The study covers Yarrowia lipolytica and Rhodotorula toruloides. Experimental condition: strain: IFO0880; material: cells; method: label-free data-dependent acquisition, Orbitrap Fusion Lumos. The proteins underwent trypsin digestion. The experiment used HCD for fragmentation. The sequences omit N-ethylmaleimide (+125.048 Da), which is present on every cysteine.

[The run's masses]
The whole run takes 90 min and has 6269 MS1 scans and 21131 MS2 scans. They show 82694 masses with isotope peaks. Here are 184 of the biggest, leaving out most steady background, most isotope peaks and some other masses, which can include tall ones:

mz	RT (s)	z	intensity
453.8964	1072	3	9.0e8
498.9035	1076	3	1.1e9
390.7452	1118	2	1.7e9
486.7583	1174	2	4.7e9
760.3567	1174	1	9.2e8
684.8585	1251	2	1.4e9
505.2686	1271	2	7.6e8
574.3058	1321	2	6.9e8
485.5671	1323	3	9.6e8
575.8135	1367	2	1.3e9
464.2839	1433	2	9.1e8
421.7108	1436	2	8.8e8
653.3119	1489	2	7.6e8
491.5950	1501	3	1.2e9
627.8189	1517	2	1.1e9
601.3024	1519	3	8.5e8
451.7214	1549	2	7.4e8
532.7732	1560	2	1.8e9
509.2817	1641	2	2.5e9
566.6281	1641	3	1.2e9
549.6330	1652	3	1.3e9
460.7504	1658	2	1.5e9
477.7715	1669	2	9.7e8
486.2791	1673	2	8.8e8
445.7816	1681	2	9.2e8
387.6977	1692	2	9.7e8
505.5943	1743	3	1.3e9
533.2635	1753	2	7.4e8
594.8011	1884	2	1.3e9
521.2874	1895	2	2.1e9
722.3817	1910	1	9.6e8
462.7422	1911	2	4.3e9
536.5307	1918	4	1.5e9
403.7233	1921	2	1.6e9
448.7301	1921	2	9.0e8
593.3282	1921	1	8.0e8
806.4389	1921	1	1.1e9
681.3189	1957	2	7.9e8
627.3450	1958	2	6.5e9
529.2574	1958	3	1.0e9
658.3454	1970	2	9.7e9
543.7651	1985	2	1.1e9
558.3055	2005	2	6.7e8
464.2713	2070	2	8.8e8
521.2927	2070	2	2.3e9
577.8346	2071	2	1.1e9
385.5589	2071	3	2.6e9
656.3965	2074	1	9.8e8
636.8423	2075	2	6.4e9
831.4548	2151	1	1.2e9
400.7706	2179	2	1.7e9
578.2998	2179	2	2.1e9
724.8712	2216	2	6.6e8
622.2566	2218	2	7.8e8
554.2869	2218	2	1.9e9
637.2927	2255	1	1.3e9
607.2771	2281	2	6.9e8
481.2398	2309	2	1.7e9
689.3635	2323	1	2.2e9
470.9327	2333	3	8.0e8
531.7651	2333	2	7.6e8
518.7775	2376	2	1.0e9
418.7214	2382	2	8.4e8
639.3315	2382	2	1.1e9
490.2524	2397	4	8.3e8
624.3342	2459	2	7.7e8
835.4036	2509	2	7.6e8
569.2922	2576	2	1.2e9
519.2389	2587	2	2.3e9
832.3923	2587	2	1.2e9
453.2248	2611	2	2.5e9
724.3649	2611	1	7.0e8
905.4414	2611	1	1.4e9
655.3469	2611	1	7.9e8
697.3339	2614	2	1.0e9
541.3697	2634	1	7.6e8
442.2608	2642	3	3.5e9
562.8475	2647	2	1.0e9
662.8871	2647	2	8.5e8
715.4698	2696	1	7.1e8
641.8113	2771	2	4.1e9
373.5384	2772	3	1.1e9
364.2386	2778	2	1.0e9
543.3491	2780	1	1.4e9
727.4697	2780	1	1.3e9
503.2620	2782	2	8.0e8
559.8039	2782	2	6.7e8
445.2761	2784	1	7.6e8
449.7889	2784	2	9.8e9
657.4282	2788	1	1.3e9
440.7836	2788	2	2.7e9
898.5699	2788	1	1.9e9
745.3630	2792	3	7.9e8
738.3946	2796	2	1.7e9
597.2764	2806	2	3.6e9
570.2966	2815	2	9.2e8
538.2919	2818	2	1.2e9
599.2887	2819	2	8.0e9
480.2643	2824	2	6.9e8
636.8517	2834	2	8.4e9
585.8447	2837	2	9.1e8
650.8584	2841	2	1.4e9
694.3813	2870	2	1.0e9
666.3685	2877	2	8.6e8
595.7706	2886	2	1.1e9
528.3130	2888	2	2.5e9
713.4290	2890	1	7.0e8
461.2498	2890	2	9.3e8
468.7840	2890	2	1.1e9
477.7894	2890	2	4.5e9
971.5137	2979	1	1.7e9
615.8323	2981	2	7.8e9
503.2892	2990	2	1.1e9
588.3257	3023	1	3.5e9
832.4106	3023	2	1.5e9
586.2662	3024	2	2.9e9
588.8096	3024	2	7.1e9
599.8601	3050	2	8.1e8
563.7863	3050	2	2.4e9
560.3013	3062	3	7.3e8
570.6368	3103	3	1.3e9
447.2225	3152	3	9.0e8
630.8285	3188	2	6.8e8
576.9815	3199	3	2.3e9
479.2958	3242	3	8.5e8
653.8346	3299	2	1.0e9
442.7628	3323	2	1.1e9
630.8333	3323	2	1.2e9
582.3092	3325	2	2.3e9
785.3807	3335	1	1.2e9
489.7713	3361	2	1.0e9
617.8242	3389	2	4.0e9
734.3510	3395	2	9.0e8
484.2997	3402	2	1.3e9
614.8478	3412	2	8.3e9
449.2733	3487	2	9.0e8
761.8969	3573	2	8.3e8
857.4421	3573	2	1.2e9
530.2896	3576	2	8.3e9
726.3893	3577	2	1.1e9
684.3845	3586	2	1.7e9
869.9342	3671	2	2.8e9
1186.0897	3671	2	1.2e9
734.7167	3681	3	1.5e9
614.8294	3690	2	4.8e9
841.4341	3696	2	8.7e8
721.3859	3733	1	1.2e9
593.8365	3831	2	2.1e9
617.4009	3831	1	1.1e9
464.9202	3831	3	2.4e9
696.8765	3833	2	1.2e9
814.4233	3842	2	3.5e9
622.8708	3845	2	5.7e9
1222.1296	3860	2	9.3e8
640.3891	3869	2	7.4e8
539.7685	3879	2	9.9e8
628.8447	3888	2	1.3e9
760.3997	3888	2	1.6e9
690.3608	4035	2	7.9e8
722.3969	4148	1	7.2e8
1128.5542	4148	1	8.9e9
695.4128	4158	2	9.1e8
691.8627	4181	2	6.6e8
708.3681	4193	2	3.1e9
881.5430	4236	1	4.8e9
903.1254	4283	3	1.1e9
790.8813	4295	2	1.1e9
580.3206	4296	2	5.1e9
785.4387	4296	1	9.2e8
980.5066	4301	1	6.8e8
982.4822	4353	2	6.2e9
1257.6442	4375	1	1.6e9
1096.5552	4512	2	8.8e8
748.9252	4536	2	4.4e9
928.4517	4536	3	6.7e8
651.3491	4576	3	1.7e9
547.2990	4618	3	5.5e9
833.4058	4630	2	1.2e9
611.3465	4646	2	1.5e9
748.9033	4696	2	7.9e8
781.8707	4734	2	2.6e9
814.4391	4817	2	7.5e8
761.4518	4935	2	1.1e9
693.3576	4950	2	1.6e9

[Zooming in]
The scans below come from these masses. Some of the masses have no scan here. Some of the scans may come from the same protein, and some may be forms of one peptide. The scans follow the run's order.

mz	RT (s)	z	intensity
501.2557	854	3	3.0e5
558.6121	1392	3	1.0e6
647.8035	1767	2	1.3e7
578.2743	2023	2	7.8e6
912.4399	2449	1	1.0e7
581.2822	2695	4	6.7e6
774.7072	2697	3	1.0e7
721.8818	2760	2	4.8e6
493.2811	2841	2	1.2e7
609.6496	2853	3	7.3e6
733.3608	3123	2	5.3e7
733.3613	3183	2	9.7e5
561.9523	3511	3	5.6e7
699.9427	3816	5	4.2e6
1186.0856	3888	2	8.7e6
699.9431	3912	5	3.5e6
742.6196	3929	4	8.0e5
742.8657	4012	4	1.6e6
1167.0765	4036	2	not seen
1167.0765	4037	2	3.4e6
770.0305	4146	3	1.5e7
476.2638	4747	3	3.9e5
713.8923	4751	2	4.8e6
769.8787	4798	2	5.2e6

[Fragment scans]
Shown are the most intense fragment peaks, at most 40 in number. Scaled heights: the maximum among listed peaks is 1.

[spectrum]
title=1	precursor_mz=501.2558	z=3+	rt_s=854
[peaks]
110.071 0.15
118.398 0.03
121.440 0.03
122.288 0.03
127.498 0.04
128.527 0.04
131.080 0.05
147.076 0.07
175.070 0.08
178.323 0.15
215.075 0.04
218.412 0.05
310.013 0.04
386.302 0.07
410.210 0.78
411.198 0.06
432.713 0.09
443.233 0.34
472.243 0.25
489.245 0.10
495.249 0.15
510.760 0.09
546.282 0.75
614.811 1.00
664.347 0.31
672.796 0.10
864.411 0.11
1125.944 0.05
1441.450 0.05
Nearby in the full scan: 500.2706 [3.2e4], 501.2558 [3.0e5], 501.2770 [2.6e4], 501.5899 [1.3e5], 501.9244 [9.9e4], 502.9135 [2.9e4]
Best hit: SSVHARPGPYTSSR, 0.90
Protein: Uncharacterized protein (FGENESH: predicted gene_7.63, A0A0K3CGW0)
Fragment annotation: 614.81 = y11++, 410.21 = y11+++, 546.28 = y10++, 443.23 = y12+++, 664.35 = y12++, 472.24 = y13+++, 495.25 = prec-H2O+++, 110.07 = immonium H, 864.41 = y8, 432.71 = y8++, 510.76 = y9++, 175.07 = b2, 147.08 = a2, 411.20 = b4

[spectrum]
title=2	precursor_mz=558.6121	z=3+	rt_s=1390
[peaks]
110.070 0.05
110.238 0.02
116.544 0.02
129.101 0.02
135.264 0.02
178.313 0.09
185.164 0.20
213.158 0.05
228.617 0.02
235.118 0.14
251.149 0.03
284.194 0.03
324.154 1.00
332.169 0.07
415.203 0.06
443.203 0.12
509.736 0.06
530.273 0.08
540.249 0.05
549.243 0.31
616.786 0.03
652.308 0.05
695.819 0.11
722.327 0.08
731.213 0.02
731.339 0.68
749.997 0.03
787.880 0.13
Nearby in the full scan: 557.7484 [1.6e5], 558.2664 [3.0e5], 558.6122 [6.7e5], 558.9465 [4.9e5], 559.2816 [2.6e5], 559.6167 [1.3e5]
Best hit: VLASAVDH(+15.99)HDEHVTK, 0.10 / VLASAVDHH(+15.99)DEHVTK, 0.10 / VLASAVDHHDEH(+15.99)VTK, 0.10
Protein: Uncharacterized protein (AAT19DRAFT_16250, A0A2T0A656), if the peptide is right
Fragment annotation (best match): 731.34 = y13++, 185.16 = a2, 787.88 = y14++, 695.82 = y12++, 722.33 = y13-H2O++, 509.74 = y8++, 110.07 = immonium H, 213.16 = b2, 652.31 = y11++, 616.79 = y10++, 284.19 = b3, 129.10 = y1-H2O

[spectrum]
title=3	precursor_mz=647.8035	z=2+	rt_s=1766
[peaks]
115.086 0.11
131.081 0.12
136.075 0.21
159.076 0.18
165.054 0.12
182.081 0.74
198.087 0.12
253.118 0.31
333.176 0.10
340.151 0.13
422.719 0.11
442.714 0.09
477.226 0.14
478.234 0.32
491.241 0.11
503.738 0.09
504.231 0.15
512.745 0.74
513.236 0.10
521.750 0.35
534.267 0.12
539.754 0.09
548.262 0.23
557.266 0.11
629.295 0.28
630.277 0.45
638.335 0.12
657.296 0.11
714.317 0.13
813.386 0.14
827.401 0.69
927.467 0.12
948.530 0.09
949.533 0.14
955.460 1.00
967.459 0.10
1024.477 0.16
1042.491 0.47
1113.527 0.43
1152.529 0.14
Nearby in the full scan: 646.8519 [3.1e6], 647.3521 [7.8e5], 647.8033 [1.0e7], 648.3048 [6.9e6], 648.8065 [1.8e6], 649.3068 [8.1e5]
Best hit: AANDREGLQSAY, 0.99
Protein: Adenosine kinase (FGENESH: predicted gene_1.17, A0A0K3CAI2)
Fragment annotation: 955.46 = b9, 182.08 = y1, 512.75 = b10-H2O++, 827.40 = b8, 1042.49 = b10, 1113.53 = b11, 521.75 = b10++, 478.23 = b9++, 253.12 = y2, 548.26 = b11-H2O++, 136.08 = immonium Y, 159.08 = int(SA), 1024.48 = b10-H2O, 1152.53 = y10, 714.32 = b7, 340.15 = y3, 927.47 = a9, 131.08 = int(SA-CO), 115.09 = a2, 657.30 = b6, 557.27 = b11++, 513.24 = b10-NH3++

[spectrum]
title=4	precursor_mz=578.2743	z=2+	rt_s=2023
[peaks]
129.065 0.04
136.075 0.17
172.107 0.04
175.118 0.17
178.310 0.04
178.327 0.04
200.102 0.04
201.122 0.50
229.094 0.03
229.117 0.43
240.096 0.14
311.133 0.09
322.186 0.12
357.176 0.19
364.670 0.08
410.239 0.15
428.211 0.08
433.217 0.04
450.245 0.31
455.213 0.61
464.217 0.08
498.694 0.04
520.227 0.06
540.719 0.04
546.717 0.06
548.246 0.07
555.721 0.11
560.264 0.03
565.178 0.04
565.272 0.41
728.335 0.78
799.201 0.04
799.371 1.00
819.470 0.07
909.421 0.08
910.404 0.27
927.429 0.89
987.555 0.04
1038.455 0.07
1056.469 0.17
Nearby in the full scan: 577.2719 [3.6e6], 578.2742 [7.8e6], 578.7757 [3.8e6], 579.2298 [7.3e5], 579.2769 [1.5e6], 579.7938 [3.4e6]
Best hit: VEQAYDQFR, 0.99
Protein: Manganese superoxide dismutase (FGENESH: predicted gene_12.191, A0A0K3CNV9)
Fragment annotation: 799.37 = y6, 927.43 = y7, 728.34 = y5, 455.21 = y7-H2O++, 201.12 = a2, 229.12 = b2, 565.27 = y4, 450.25 = y3, 910.40 = y7-NH3, 357.18 = b3, 175.12 = y1, 1056.47 = y8, 136.08 = immonium Y, 322.19 = y2, 464.22 = y7++, 909.42 = y7-H2O, 428.21 = b4, 364.67 = y5++, 1038.46 = y8-H2O, 548.25 = y4-NH3, 520.23 = y8-NH3++, 172.11 = int(QA-CO), 433.22 = y3-NH3, 200.10 = int(QA)

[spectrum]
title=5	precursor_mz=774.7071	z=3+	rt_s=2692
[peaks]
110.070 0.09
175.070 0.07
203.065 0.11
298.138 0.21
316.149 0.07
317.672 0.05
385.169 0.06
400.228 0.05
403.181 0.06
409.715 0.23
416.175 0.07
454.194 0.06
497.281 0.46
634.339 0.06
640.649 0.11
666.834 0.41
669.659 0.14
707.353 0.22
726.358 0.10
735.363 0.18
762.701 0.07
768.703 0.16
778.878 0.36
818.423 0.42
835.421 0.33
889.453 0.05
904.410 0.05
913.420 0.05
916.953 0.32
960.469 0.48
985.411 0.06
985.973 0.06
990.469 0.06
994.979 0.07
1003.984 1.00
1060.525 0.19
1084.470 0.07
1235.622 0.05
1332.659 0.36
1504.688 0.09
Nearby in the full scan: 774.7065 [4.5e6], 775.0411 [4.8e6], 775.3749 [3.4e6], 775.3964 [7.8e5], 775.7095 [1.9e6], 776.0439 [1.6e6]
Best hit: DSLSSYLSHPASSTAPSHPPQR, 0.99
Protein: Uncharacterized protein (FGENESH: predicted gene_1.277, A0A0K3CB89)
Fragment annotation: 1003.98 = y19++, 960.47 = y18++, 497.28 = y4, 818.42 = y7, 666.83 = y13++, 778.88 = y15++, 1332.66 = y13, 835.42 = y16++, 916.95 = y17++, 409.72 = y7++, 707.35 = y20+++, 298.14 = b3-H2O, 1060.53 = y20++, 735.36 = y14++, 768.70 = prec-H2O+++, 669.66 = y19+++, 203.07 = b2, 726.36 = y14-H2O++, 1504.69 = b15, 110.07 = immonium H, 994.98 = y19-H2O++, 316.15 = b3, 175.07 = a2, 403.18 = b4, 634.34 = y5, 385.17 = b4-H2O, 317.67 = y5++, 913.42 = b18++, 400.23 = y3, 904.41 = b18-H2O++, 889.45 = y8

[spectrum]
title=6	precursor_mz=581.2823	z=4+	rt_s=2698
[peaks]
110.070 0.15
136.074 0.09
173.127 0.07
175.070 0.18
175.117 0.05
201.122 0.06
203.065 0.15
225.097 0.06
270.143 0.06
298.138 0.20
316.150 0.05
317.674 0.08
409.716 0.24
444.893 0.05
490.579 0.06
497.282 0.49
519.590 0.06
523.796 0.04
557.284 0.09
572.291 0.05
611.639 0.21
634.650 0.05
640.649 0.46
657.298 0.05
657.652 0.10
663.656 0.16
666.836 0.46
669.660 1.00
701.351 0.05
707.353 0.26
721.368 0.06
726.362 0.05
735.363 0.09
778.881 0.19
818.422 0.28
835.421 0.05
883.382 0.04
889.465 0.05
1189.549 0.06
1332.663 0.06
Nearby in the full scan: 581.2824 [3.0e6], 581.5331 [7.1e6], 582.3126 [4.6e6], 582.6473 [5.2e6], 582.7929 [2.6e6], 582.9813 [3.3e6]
Same neutral mass as scan 5, in a different charge state and at about the same time. The peaks in common include that scan's y8, y13, y13++, y14++, y15++, y16++, y19+++ and y20+++.
Best hit: DSLSSYLSHPASSTAPSHPPQR, 0.99
Protein: Uncharacterized protein (FGENESH: predicted gene_1.277, A0A0K3CB89)
Fragment annotation: 669.66 = y19+++, 497.28 = y4, 640.65 = y18+++, 666.84 = y13++, 818.42 = y7, 707.35 = y20+++, 409.72 = y7++, 611.64 = y17+++, 298.14 = b3-H2O, 778.88 = y15++, 175.07 = a2, 203.07 = b2, 110.07 = immonium H, 136.07 = immonium Y, 557.28 = y16+++, 735.36 = y14++, 317.67 = y5++, 173.13 = int(SL-CO), 225.10 = int(SH), 1332.66 = y13, 519.59 = y15+++, 270.14 = int(TAP), 201.12 = int(SL), 490.58 = y14+++, 721.37 = y6, 835.42 = y16++, 175.12 = y1, 889.47 = y8, 726.36 = y14-H2O++, 316.15 = b3, 444.89 = y13+++

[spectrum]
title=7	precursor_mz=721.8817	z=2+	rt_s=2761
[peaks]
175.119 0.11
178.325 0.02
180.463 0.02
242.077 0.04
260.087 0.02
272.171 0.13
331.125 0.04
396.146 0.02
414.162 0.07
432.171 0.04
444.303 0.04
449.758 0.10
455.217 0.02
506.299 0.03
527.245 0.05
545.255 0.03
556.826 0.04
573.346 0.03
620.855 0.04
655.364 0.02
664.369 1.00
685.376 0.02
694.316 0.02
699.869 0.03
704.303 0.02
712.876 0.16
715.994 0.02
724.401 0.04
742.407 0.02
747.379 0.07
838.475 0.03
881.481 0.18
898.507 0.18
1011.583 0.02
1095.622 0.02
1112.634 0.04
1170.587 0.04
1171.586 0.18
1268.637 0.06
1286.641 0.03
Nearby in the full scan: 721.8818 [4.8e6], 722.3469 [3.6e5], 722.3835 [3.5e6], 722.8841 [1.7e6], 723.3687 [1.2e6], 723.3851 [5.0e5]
Best hit: DSGATLPVEEIRR, 0.99
Protein: Uncharacterized protein (FGENESH: predicted gene_1.277, A0A0K3CB89)
Fragment annotation: 664.37 = y12++, 898.51 = y7, 881.48 = y7-NH3, 712.88 = prec-H2O++, 175.12 = y1, 449.76 = y7++, 414.16 = b5-H2O, 1268.64 = b12, 527.25 = b6-H2O, 432.17 = b5, 242.08 = b3-H2O, 620.86 = y11++, 724.40 = int(PVEEIR), 556.83 = y9++, 1112.63 = y9, 444.30 = y3, 331.13 = b4, 506.30 = y8++, 545.26 = b6, 573.35 = y4, 1011.58 = y8, 1095.62 = y9-NH3, 655.36 = y12-H2O++, 260.09 = b3

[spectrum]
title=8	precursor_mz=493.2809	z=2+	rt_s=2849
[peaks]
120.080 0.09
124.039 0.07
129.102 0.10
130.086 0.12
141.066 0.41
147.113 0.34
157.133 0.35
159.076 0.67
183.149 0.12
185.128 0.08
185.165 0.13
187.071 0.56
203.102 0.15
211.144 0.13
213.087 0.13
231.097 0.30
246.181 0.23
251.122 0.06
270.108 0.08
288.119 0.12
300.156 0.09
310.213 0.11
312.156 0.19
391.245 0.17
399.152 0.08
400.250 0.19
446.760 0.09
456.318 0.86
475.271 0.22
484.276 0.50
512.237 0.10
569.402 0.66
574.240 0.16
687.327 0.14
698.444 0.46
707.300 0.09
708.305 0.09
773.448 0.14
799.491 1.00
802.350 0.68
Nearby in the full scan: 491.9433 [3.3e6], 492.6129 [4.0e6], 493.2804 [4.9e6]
Best hit: GETELPIVK, 0.99
Protein: BY PROTMAP: gi|472585224|gb|EMS22790.1| START-like domain protein [Rhodosporidium toruloides NP11] gi|647400007|emb|CDR45070.1| RHTO0S10e04786g1_1 [Rhodosporidium toruloides] (FGENESH: predicted gene_6.209, A0A0K3CJS5)
Fragment annotation: 799.49 = y7, 456.32 = y4, 159.08 = a2, 569.40 = y5, 187.07 = b2, 484.28 = prec-H2O++, 698.44 = y6, 147.11 = y1, 231.10 = int(ET), 246.18 = y2, 400.25 = y7++, 391.25 = y7-H2O++, 203.10 = int(ET-CO), 213.09 = int(ET-H2O), 211.14 = int(LP), 183.15 = int(LP-CO), 130.09 = y1-NH3, 288.12 = b3, 310.21 = int(PIV), 512.24 = b5-H2O, 129.10 = y1-H2O, 399.15 = b4-H2O, 270.11 = b3-H2O
Apparently also in the isolation window: AIDICGNR [z=2] - 185.13 = b2, 300.16 = b3, 574.24 = y4, 687.33 = y5, 802.35 = y6

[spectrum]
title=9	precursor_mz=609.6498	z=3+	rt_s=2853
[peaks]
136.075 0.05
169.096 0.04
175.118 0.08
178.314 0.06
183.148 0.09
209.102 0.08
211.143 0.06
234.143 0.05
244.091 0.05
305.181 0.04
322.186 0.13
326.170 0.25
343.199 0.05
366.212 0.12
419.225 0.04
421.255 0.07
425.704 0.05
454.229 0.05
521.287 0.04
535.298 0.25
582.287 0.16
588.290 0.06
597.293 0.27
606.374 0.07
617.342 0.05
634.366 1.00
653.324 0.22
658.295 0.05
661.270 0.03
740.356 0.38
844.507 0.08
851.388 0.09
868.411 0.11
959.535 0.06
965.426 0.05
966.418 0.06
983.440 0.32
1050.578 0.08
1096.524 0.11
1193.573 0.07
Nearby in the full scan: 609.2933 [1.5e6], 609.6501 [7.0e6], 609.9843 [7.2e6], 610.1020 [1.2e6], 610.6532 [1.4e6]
Best hit: AHIVNVPLDQSAYNASK, 0.99
Protein: Syntaxin 1B/2/3 (Rt10032_c02g0951, A0A511KC08)
Fragment annotation: 634.37 = b6, 740.36 = y7, 983.44 = y9, 597.29 = y11++, 535.30 = b5, 326.17 = int(PLD), 653.32 = y6, 582.29 = y5, 322.19 = b3, 366.21 = b7++, 1096.52 = y10, 868.41 = y8, 851.39 = y8-NH3, 183.15 = int(PL-CO), 844.51 = b8, 209.10 = b2, 1193.57 = y11, 606.37 = a6, 421.26 = b4, 588.29 = y11-H2O++, 211.14 = int(PL), 959.54 = b9, 966.42 = y9-NH3, 234.14 = y2, 617.34 = b6-NH3, 244.09 = int(DQ), 454.23 = int(PLDQ), 425.70 = y8-H2O++, 136.08 = immonium Y, 965.43 = y9-H2O, 419.23 = y4, 305.18 = y3

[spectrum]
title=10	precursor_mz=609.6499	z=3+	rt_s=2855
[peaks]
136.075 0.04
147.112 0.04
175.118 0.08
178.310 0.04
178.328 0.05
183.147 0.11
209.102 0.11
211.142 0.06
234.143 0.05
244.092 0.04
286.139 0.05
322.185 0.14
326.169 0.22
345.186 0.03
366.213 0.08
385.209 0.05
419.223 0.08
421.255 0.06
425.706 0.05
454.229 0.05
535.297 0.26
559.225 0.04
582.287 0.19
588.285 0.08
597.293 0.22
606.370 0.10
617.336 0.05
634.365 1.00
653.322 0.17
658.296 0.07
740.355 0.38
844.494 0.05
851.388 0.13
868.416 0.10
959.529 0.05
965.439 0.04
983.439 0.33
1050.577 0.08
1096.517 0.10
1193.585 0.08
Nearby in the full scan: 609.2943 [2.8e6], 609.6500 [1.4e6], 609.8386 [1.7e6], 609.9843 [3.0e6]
The same precursor as scan 9 and at about the same time. Shared peaks include scan 9's y5, y6, y7, y8, y9, y10, y11 and y11++.
Best hit: AHIVNVPLDQSAYNASK, 0.99
Protein: Syntaxin 1B/2/3 (Rt10032_c02g0951, A0A511KC08)
Fragment annotation: 634.37 = b6, 740.36 = y7, 983.44 = y9, 535.30 = b5, 326.17 = int(PLD), 597.29 = y11++, 582.29 = y5, 653.32 = y6, 322.19 = b3, 851.39 = y8-NH3, 209.10 = b2, 183.15 = int(PL-CO), 606.37 = a6, 868.42 = y8, 1096.52 = y10, 419.22 = y4, 366.21 = b7++, 1193.59 = y11, 588.29 = y11-H2O++, 211.14 = int(PL), 421.26 = b4, 844.49 = b8, 959.53 = b9, 425.71 = y8-H2O++, 617.34 = b6-NH3, 454.23 = int(PLDQ), 234.14 = y2, 244.09 = int(DQ), 136.08 = immonium Y, 147.11 = y1, 965.44 = y9-H2O

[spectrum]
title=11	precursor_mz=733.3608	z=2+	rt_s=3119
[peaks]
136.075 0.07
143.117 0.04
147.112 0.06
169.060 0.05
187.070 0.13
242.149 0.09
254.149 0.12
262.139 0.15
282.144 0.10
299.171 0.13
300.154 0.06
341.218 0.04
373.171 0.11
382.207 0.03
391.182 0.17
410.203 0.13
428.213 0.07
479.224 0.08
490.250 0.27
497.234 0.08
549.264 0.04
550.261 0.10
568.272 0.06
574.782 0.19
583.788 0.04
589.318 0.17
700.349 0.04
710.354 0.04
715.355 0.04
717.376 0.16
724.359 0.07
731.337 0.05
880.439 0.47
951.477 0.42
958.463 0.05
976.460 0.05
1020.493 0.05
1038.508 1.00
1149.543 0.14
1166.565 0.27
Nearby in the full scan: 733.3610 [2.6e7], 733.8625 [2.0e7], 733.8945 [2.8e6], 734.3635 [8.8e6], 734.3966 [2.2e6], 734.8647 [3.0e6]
Best hit: EGLQSAYQVVEDK, 0.99
Protein: Adenosine kinase (FGENESH: predicted gene_1.17, A0A0K3CAI2)
Fragment annotation: 1038.51 = y9, 880.44 = y7, 951.48 = y8, 1166.57 = y10, 490.25 = y4, 574.78 = y10-H2O++, 589.32 = y5, 391.18 = y3, 717.38 = y6, 262.14 = y2, 1149.54 = y10-NH3, 410.20 = b4-H2O, 299.17 = int(GLQ), 187.07 = b2, 373.17 = y3-H2O, 282.14 = b3-H2O, 242.15 = int(LQ), 497.23 = b5-H2O, 724.36 = prec-H2O++, 428.21 = b4, 136.08 = immonium Y, 300.15 = b3, 147.11 = y1, 568.27 = b6-H2O, 958.46 = b9-H2O, 169.06 = b2-H2O, 1020.49 = y9-H2O, 731.34 = b7-H2O, 583.79 = y10++, 700.35 = y6-NH3

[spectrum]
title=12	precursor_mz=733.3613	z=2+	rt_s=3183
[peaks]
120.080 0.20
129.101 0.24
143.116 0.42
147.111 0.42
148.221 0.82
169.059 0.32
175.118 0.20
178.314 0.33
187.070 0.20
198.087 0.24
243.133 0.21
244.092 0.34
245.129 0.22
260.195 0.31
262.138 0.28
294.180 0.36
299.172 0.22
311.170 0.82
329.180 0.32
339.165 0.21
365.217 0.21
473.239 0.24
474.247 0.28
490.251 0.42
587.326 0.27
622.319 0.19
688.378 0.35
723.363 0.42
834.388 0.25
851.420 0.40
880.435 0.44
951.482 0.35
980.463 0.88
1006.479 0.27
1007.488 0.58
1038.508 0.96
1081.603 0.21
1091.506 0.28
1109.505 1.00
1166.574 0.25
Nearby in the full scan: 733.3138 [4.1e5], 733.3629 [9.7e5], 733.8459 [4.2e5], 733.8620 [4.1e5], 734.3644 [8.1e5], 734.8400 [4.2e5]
Same precursor as scan 11. Recurring here: that scan's b2, y1, y2, y4, y7, y8, y9 and y10.
Best hit: EGLQSAYQVVEDK, 0.99
Protein: Adenosine kinase (FGENESH: predicted gene_1.17, A0A0K3CAI2)
Fragment annotation: 1038.51 = y9, 311.17 = int(LQS-H2O), 880.44 = y7, 490.25 = y4, 147.11 = y1, 951.48 = y8, 169.06 = b2-H2O, 329.18 = int(LQS), 262.14 = y2, 1166.57 = y10, 129.10 = y1-H2O, 299.17 = int(GLQ), 187.07 = b2

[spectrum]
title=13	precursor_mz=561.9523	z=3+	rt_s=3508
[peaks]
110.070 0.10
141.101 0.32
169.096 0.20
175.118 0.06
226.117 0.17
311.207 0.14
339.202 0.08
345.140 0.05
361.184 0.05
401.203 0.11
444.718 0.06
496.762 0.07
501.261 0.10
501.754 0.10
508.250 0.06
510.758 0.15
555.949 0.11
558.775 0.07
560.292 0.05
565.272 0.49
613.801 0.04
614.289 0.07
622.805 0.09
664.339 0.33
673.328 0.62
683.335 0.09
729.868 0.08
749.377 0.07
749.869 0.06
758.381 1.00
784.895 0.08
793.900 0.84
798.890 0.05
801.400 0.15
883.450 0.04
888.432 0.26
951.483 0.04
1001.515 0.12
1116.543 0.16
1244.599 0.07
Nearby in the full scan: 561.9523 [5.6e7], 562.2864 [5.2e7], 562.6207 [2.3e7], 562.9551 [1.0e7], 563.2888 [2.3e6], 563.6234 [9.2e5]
Best hit: PAGLTQDLSHVGFGER, 0.99
Protein: Putative peroxiredoxin (Rt10032_c04g1930, A0A511KC12)
Fragment annotation: 758.38 = y14++, 793.90 = y15++, 673.33 = y12++, 565.27 = y5, 664.34 = y6, 141.10 = a2, 888.43 = y8, 169.10 = b2, 226.12 = b3, 1116.54 = y10, 801.40 = y7, 510.76 = b10++, 311.21 = a4, 1001.52 = y9, 555.95 = prec-H2O+++, 401.20 = y7++, 501.26 = y9++, 110.07 = immonium H, 501.75 = b10-H2O++, 622.81 = y11++, 683.34 = b7, 729.87 = y13++, 784.90 = y15-H2O++, 339.20 = b4, 1244.60 = y11, 749.38 = y14-H2O++, 558.78 = y10++, 614.29 = y11-NH3++, 749.87 = y14-NH3++, 444.72 = y8++, 175.12 = y1, 508.25 = y4, 560.29 = b11++, 361.18 = y3, 345.14 = int(TQD), 613.80 = y11-H2O++, 883.45 = b9

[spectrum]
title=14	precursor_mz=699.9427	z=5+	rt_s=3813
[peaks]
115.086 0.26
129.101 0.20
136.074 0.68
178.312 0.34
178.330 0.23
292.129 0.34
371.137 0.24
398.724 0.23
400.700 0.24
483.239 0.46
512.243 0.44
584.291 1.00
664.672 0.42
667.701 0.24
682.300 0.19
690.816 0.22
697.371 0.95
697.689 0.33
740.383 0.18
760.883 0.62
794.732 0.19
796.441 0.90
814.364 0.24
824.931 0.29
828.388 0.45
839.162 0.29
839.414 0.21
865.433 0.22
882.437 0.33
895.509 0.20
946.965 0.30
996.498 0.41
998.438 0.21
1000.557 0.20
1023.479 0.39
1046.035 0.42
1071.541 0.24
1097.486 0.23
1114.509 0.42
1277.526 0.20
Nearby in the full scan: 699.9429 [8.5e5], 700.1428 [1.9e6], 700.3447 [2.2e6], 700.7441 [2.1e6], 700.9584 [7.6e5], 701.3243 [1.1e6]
Best hit: AAN(+0.98)DREGLQSAYQVVEDKPTGACAVVITGHNR, 0.75
Protein: Adenosine kinase (FGENESH: predicted gene_1.17, A0A0K3CAI2), if the peptide is right
Fragment annotation: 584.29 = y5, 697.37 = y6, 796.44 = y7, 136.07 = immonium Y, 760.88 = y14++, 483.24 = y4, 828.39 = b8, 664.67 = y18+++, 1046.04 = y19++, 1114.51 = b11, 996.50 = y18++, 292.13 = int(YQ), 882.44 = y16++, 697.69 = y19+++, 946.97 = y17++, 824.93 = y15++, 115.09 = a2, 371.14 = int(ACA), 398.72 = y7++, 1097.49 = b11-NH3, 895.51 = y8, 794.73 = y21+++, 740.38 = y20+++

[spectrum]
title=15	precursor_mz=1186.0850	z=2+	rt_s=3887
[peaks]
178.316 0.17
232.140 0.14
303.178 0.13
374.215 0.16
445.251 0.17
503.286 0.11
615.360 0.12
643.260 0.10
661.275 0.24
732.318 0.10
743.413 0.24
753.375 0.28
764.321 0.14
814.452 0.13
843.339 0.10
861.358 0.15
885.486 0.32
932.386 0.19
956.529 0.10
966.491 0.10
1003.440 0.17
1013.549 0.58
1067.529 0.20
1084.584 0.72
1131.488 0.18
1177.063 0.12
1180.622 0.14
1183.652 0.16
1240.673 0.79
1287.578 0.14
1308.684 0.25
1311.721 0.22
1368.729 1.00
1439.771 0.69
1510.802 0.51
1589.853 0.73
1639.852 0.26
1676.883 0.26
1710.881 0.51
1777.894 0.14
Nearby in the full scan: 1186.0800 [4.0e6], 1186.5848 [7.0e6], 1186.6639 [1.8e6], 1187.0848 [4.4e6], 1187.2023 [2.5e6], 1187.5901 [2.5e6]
Best hit: ASSSDNVAEAAGAGVAGAAAGAGLAAAGR, 0.99
Protein: BY PROTMAP: gi|472585224|gb|EMS22790.1| START-like domain protein [Rhodosporidium toruloides NP11] gi|647400007|emb|CDR45070.1| RHTO0S10e04786g1_1 [Rhodosporidium toruloides] (FGENESH: predicted gene_6.209, A0A0K3CJS5)
Fragment annotation: 1368.73 = y18, 1240.67 = y16, 1084.58 = y14, 1439.77 = y19, 1013.55 = y13, 1510.80 = y20, 1710.88 = y22, 885.49 = y11, 1639.85 = y21, 661.28 = b7, 743.41 = y9, 1311.72 = y17, 932.39 = b10, 1131.49 = b13, 1003.44 = b11, 445.25 = y5, 1183.65 = y15, 374.22 = y4, 861.36 = b9, 232.14 = y2, 1287.58 = b15, 303.18 = y3, 814.45 = y10, 1177.06 = prec-H2O++, 615.36 = y7, 843.34 = b9-H2O, 643.26 = b7-H2O, 956.53 = y12, 732.32 = b8

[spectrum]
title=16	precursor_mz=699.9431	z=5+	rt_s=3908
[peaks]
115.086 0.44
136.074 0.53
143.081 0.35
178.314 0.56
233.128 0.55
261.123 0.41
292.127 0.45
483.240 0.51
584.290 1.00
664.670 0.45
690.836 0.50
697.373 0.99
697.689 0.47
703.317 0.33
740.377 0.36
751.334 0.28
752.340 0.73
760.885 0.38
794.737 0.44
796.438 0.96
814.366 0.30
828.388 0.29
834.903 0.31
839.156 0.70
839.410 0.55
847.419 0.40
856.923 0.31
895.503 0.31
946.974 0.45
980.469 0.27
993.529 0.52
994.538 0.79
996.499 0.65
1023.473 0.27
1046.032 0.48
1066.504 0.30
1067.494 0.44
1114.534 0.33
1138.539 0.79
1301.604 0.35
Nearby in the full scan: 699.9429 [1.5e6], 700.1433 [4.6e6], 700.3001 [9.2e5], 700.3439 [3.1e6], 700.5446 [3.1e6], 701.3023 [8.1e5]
Best hit: AAN(+0.98)DREGLQSAYQVVEDKPTGACAVVITGHNR, 0.70 / AANDR(+0.98)EGLQSAYQVVEDKPTGACAVVITGHNR, 0.15
Protein: Adenosine kinase (FGENESH: predicted gene_1.17, A0A0K3CAI2), if the peptide is right
Fragment annotation (best match): 584.29 = y5, 697.37 = y6, 796.44 = y7, 996.50 = y18++, 233.13 = y6+++, 136.07 = immonium Y, 483.24 = y4, 1046.03 = y19++, 697.69 = y19+++, 664.67 = y18+++, 292.13 = int(YQ), 946.97 = y17++, 115.09 = a2, 794.74 = y21+++, 847.42 = y23+++, 760.89 = y14++, 740.38 = y20+++, 143.08 = b2, 703.32 = b13++, 895.50 = y8, 828.39 = b8

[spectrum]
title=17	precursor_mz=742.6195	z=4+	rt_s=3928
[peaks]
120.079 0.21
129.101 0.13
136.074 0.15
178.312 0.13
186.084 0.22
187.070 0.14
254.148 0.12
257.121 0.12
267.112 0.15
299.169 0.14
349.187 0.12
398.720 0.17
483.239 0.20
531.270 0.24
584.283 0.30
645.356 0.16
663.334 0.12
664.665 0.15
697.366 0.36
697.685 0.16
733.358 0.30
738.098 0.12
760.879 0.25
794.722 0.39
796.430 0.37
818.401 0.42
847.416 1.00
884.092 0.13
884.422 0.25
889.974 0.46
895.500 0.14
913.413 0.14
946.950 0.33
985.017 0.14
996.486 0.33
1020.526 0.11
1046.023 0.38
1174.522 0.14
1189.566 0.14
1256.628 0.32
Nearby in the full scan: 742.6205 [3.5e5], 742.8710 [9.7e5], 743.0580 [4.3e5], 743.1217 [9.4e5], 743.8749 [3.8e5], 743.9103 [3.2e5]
Best hit: EGLQSAYQVVEDKPTGACAVVITGHNR, 0.99
Protein: Adenosine kinase (FGENESH: predicted gene_1.17, A0A0K3CAI2)
Fragment annotation: 847.42 = y23+++, 818.40 = y22+++, 794.72 = y21+++, 1046.02 = y19++, 796.43 = y7, 697.37 = y6, 946.95 = y17++, 996.49 = y18++, 584.28 = y5, 760.88 = y14++, 483.24 = y4, 398.72 = y7++, 697.69 = y19+++, 136.07 = immonium Y, 664.67 = y18+++, 187.07 = b2, 895.50 = y8, 299.17 = y8+++, 349.19 = y6++, 738.10 = prec-H2O++++

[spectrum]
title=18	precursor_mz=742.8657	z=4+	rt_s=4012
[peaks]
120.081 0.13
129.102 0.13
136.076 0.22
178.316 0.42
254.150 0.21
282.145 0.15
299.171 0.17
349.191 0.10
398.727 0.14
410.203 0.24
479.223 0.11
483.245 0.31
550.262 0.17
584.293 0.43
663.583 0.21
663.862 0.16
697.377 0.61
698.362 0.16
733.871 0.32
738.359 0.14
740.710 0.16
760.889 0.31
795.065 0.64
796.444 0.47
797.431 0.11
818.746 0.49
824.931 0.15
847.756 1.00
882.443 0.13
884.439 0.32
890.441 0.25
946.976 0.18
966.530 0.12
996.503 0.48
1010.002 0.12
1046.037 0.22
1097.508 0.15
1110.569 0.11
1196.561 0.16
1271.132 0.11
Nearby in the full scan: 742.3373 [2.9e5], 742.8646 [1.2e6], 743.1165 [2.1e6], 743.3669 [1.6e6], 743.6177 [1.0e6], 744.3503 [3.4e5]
Against scan 17, this peptide measures about 0.98 Da heavier. Recurring here: that scan's y6, y6++, y7, y7++, y8+++, y14++, y18++ and y19++. Shifted by that mass, divided by the ion's charge: scan 17's y21+++ to 795.07, y22+++ to 818.75, y23+++ to 847.76.
Best hit: EGLQSAYQ(+0.98)VVEDKPTGACAVVITGHNR, 0.95
Protein: Adenosine kinase (FGENESH: predicted gene_1.17, A0A0K3CAI2)
Fragment annotation: 847.76 = y23+++, 795.07 = y21+++, 697.38 = y6, 818.75 = y22+++, 996.50 = y18++, 796.44 = y7, 584.29 = y5, 483.25 = y4, 760.89 = y14++, 890.44 = y24+++, 410.20 = b4-H2O, 136.08 = immonium Y, 1046.04 = y19++, 946.98 = y17++, 299.17 = y8+++, 740.71 = y20+++, 282.15 = b3-H2O, 824.93 = y15++, 738.36 = prec-H2O++++, 398.73 = y7++, 882.44 = y16++, 1110.57 = y20++, 1271.13 = y23++, 349.19 = y6++

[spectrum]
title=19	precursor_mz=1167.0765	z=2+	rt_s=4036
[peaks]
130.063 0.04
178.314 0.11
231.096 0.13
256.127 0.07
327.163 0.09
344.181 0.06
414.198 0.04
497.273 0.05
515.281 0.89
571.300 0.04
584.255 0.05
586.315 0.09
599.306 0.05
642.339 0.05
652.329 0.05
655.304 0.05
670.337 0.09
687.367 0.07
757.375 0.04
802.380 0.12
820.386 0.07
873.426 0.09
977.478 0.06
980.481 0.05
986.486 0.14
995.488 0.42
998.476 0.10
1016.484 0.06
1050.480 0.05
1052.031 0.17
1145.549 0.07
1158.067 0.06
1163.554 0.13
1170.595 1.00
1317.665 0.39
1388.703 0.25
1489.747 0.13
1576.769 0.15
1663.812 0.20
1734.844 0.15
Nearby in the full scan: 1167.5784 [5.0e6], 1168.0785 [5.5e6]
Best hit: TELPSAASSTAFPSLADTAPPSSK, 0.99
Protein: Putative DNA 3'-phosphatase Tpp1 (FGENESH: predicted gene_8.69, A0A0K3CHG3)
Fragment annotation: 1170.60 = y12, 515.28 = y5, 995.49 = y21++, 1317.67 = y13, 1388.70 = y14, 1663.81 = y17, 1052.03 = y22++, 1734.84 = y18, 1576.77 = y16, 986.49 = y21-H2O++, 1489.75 = y15, 231.10 = b2, 1163.55 = b12, 998.48 = b11-H2O, 873.43 = y9, 327.16 = int(PSAA), 670.34 = b7, 586.32 = y6, 256.13 = int(PSA), 687.37 = y7, 1145.55 = b12-H2O, 1158.07 = prec-H2O++, 1016.48 = b11, 344.18 = b3, 599.31 = b6, 497.27 = y5-H2O, 642.34 = a7, 652.33 = b7-H2O, 757.38 = b8, 414.20 = int(PSAAS)

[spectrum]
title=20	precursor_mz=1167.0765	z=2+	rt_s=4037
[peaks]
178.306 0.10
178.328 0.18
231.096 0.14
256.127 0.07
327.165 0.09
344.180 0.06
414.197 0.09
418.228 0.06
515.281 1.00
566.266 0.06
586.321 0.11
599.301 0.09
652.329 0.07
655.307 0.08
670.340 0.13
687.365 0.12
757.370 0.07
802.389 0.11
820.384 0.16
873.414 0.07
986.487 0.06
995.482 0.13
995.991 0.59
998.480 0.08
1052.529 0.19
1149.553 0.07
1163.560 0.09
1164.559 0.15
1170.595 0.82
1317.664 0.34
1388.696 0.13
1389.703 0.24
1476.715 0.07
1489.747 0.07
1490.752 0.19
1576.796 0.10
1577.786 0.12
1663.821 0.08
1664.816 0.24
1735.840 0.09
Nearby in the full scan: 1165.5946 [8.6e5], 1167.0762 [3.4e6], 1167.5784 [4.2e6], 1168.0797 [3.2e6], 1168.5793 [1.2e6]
The same precursor as scan 19 and at about the same time. The peaks in common include that scan's y7, y12, y13, y14, y15, y16, y17 and y21++.
Best hit: TELPSAASSTAFPSLADTAPPSSK, 0.99
Protein: Putative DNA 3'-phosphatase Tpp1 (FGENESH: predicted gene_8.69, A0A0K3CHG3)
Fragment annotation: 515.28 = y5, 1170.60 = y12, 1317.66 = y13, 231.10 = b2, 670.34 = b7, 995.48 = y21++, 1388.70 = y14, 1577.79 = y16 iso1, 687.37 = y7, 802.39 = y8, 586.32 = y6, 1576.80 = y16, 327.17 = int(PSAA), 1163.56 = b12, 599.30 = b6, 414.20 = int(PSAAS), 998.48 = b11-H2O, 1663.82 = y17, 757.37 = b8, 1489.75 = y15, 652.33 = b7-H2O, 256.13 = int(PSA), 986.49 = y21-H2O++, 344.18 = b3, 418.23 = y4

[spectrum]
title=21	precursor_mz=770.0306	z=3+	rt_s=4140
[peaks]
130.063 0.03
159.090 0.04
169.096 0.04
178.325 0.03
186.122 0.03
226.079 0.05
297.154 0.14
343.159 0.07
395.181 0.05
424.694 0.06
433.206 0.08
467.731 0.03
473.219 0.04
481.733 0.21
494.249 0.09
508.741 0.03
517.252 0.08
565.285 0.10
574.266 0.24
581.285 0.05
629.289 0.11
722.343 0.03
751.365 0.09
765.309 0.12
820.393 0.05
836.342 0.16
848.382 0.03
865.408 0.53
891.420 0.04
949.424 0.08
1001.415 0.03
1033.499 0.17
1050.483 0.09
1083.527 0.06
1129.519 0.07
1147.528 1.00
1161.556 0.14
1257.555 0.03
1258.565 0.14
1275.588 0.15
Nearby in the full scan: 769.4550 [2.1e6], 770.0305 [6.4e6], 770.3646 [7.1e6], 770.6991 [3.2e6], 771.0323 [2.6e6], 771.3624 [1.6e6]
Best hit: AWHVAWNPAQPTLASCSTDK, 0.99
Protein: Probable cytosolic iron-sulfur protein assembly protein 1 (FGENESH: predicted gene_3.421, A0A0K3C8P4)
Fragment annotation: 1147.53 = y10, 865.41 = b7, 574.27 = y10++, 481.73 = b8++, 1033.50 = b9, 836.34 = y7, 1275.59 = y11, 297.15 = int(PAQ), 1161.56 = b10, 1258.57 = y11-NH3, 765.31 = y6, 629.29 = y11-H2O++, 565.29 = b5, 1050.48 = y9, 751.37 = b6, 494.25 = b4, 517.25 = b9++, 433.21 = b7++, 949.42 = y8, 1129.52 = y10-H2O, 424.69 = b7-NH3++, 581.29 = b10++, 395.18 = b3, 159.09 = immonium W, 473.22 = b8-NH3++, 169.10 = int(PA), 848.38 = b7-NH3, 722.34 = y13++, 508.74 = b9-NH3++

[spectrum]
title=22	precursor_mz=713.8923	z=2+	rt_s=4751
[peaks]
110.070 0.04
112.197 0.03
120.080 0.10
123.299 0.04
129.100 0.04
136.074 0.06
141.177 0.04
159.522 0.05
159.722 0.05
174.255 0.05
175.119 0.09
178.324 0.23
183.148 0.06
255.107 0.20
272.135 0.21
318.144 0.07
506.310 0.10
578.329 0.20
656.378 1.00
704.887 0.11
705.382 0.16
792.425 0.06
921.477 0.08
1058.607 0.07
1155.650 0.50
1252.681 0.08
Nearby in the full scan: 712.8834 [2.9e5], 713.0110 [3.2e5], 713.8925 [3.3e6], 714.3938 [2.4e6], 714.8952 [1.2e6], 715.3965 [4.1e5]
Best hit: DRPPNVLELFAR, 0.99
Protein: Lipoyl synthase, mitochondrial (FGENESH: predicted gene_5.304, A0A0K3CDC3)
Fragment annotation: 656.38 = y11++, 1155.65 = y10, 272.14 = b2, 578.33 = y10++, 255.11 = b2-NH3, 705.38 = prec-NH3++, 704.89 = prec-H2O++, 120.08 = immonium F, 506.31 = y4, 175.12 = y1, 921.48 = b8, 1058.61 = y9

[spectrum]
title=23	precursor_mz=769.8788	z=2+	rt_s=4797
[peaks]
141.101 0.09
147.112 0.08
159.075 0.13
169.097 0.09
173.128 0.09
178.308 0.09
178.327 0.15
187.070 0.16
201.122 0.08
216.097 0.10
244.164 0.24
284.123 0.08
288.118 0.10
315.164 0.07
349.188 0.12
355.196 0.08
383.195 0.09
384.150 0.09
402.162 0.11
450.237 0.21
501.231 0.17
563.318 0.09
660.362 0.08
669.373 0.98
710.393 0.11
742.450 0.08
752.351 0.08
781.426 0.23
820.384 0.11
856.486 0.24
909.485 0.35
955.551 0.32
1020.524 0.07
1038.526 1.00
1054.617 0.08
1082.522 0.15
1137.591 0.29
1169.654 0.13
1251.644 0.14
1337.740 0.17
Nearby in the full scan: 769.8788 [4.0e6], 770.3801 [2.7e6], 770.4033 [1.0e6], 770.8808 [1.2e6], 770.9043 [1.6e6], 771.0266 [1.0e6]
Best hit: N(+0.98)ATNVEQAFLTMAK, 0.98
Protein: GTP-binding protein ypt1 (RHTO0S_18e02498g, A0A061BNB7)
Fragment annotation: 1038.53 = y9, 909.49 = y8, 1137.59 = y10, 781.43 = y7, 450.24 = y4, 501.23 = b5, 187.07 = b2, 1251.64 = y11, 159.08 = a2, 349.19 = y3, 710.39 = y6, 402.16 = b4, 216.10 = int(TN), 288.12 = b3, 384.15 = b4-H2O, 563.32 = y5, 147.11 = y1, 201.12 = y2-NH3, 315.16 = int(TNV), 1020.52 = y9-H2O

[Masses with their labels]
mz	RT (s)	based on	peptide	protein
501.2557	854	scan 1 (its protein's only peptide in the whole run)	SSVHARPGPYTSSR	Uncharacterized protein (A0A0K3CGW0) (rests on one peptide)
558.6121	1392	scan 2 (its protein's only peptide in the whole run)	VLASAVDH(+15.99)HDEHVTK (only a guess)	Uncharacterized protein (A0A2T0A656), if the peptide is right (rests on one peptide)
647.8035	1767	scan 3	AANDREGLQSAY	Adenosine kinase (A0A0K3CAI2)
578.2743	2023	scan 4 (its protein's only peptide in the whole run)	VEQAYDQFR	Manganese superoxide dismutase (A0A0K3CNV9) (rests on one peptide)
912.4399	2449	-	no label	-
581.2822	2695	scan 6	DSLSSYLSHPASSTAPSHPPQR	Uncharacterized protein (A0A0K3CB89)
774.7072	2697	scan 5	DSLSSYLSHPASSTAPSHPPQR	Uncharacterized protein (A0A0K3CB89)
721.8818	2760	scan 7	DSGATLPVEEIRR	Uncharacterized protein (A0A0K3CB89)
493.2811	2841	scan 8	GETELPIVK	BY PROTMAP: gi|472585224|gb|EMS22790.1| START-like domain protein [Rhodosporidium toruloides NP11] gi|647400007|emb|CDR45070.1| RHTO0S10e04786g1_1 [Rhodosporidium toruloides] (A0A0K3CJS5)
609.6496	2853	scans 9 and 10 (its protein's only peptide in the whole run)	AHIVNVPLDQSAYNASK	Syntaxin 1B/2/3 (A0A511KC08) (rests on one peptide)
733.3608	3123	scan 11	EGLQSAYQVVEDK	Adenosine kinase (A0A0K3CAI2)
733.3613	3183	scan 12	EGLQSAYQVVEDK	Adenosine kinase (A0A0K3CAI2)
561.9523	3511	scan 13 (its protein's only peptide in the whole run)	PAGLTQDLSHVGFGER	Putative peroxiredoxin (A0A511KC12) (rests on one peptide)
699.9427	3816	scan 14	AAN(+0.98)DREGLQSAYQVVEDKPTGACAVVITGHNR (uncertain)	Adenosine kinase (A0A0K3CAI2), if the peptide is right
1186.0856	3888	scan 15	ASSSDNVAEAAGAGVAGAAAGAGLAAAGR	BY PROTMAP: gi|472585224|gb|EMS22790.1| START-like domain protein [Rhodosporidium toruloides NP11] gi|647400007|emb|CDR45070.1| RHTO0S10e04786g1_1 [Rhodosporidium toruloides] (A0A0K3CJS5)
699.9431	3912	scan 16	AAN(+0.98)DREGLQSAYQVVEDKPTGACAVVITGHNR (uncertain)	Adenosine kinase (A0A0K3CAI2), if the peptide is right
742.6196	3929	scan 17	EGLQSAYQVVEDKPTGACAVVITGHNR	Adenosine kinase (A0A0K3CAI2)
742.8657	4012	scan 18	EGLQSAYQ(+0.98)VVEDKPTGACAVVITGHNR	Adenosine kinase (A0A0K3CAI2)
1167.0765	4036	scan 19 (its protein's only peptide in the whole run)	TELPSAASSTAFPSLADTAPPSSK	Putative DNA 3'-phosphatase Tpp1 (A0A0K3CHG3) (rests on one peptide)
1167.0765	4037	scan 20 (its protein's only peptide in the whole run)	TELPSAASSTAFPSLADTAPPSSK	Putative DNA 3'-phosphatase Tpp1 (A0A0K3CHG3) (rests on one peptide)
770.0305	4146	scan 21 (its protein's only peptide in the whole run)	AWHVAWNPAQPTLASCSTDK	Probable cytosolic iron-sulfur protein assembly protein 1 (A0A0K3C8P4) (rests on one peptide)
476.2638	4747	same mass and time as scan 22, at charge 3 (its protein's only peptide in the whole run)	DRPPNVLELFAR	Lipoyl synthase, mitochondrial (A0A0K3CDC3) (rests on one peptide)
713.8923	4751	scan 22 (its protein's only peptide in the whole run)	DRPPNVLELFAR	Lipoyl synthase, mitochondrial (A0A0K3CDC3) (rests on one peptide)
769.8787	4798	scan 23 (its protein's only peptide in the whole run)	N(+0.98)ATNVEQAFLTMAK	GTP-binding protein ypt1 (A0A061BNB7) (rests on one peptide)

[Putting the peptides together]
- Scans 3, 11, 12, 17 and 18: 3 peptides of Adenosine kinase (FGENESH: predicted gene_1.17, A0A0K3CAI2). These scans cover residues 98-129 of its 350 residues. Scans 14 and 16 may belong here too.
- Scans 5, 6 and 7: 2 peptides of Uncharacterized protein (FGENESH: predicted gene_1.277, A0A0K3CB89). These scans cover residues 54-66 and 381-402 of its 479 residues.
- Scans 8 and 15: 2 peptides of BY PROTMAP: gi|472585224|gb|EMS22790.1| START-like domain protein [Rhodosporidium toruloides NP11] gi|647400007|emb|CDR45070.1| RHTO0S10e04786g1_1 [Rhodosporidium toruloides] (FGENESH: predicted gene_6.209, A0A0K3CJS5). These scans cover residues 393-401 and 709-737 of its 831 residues.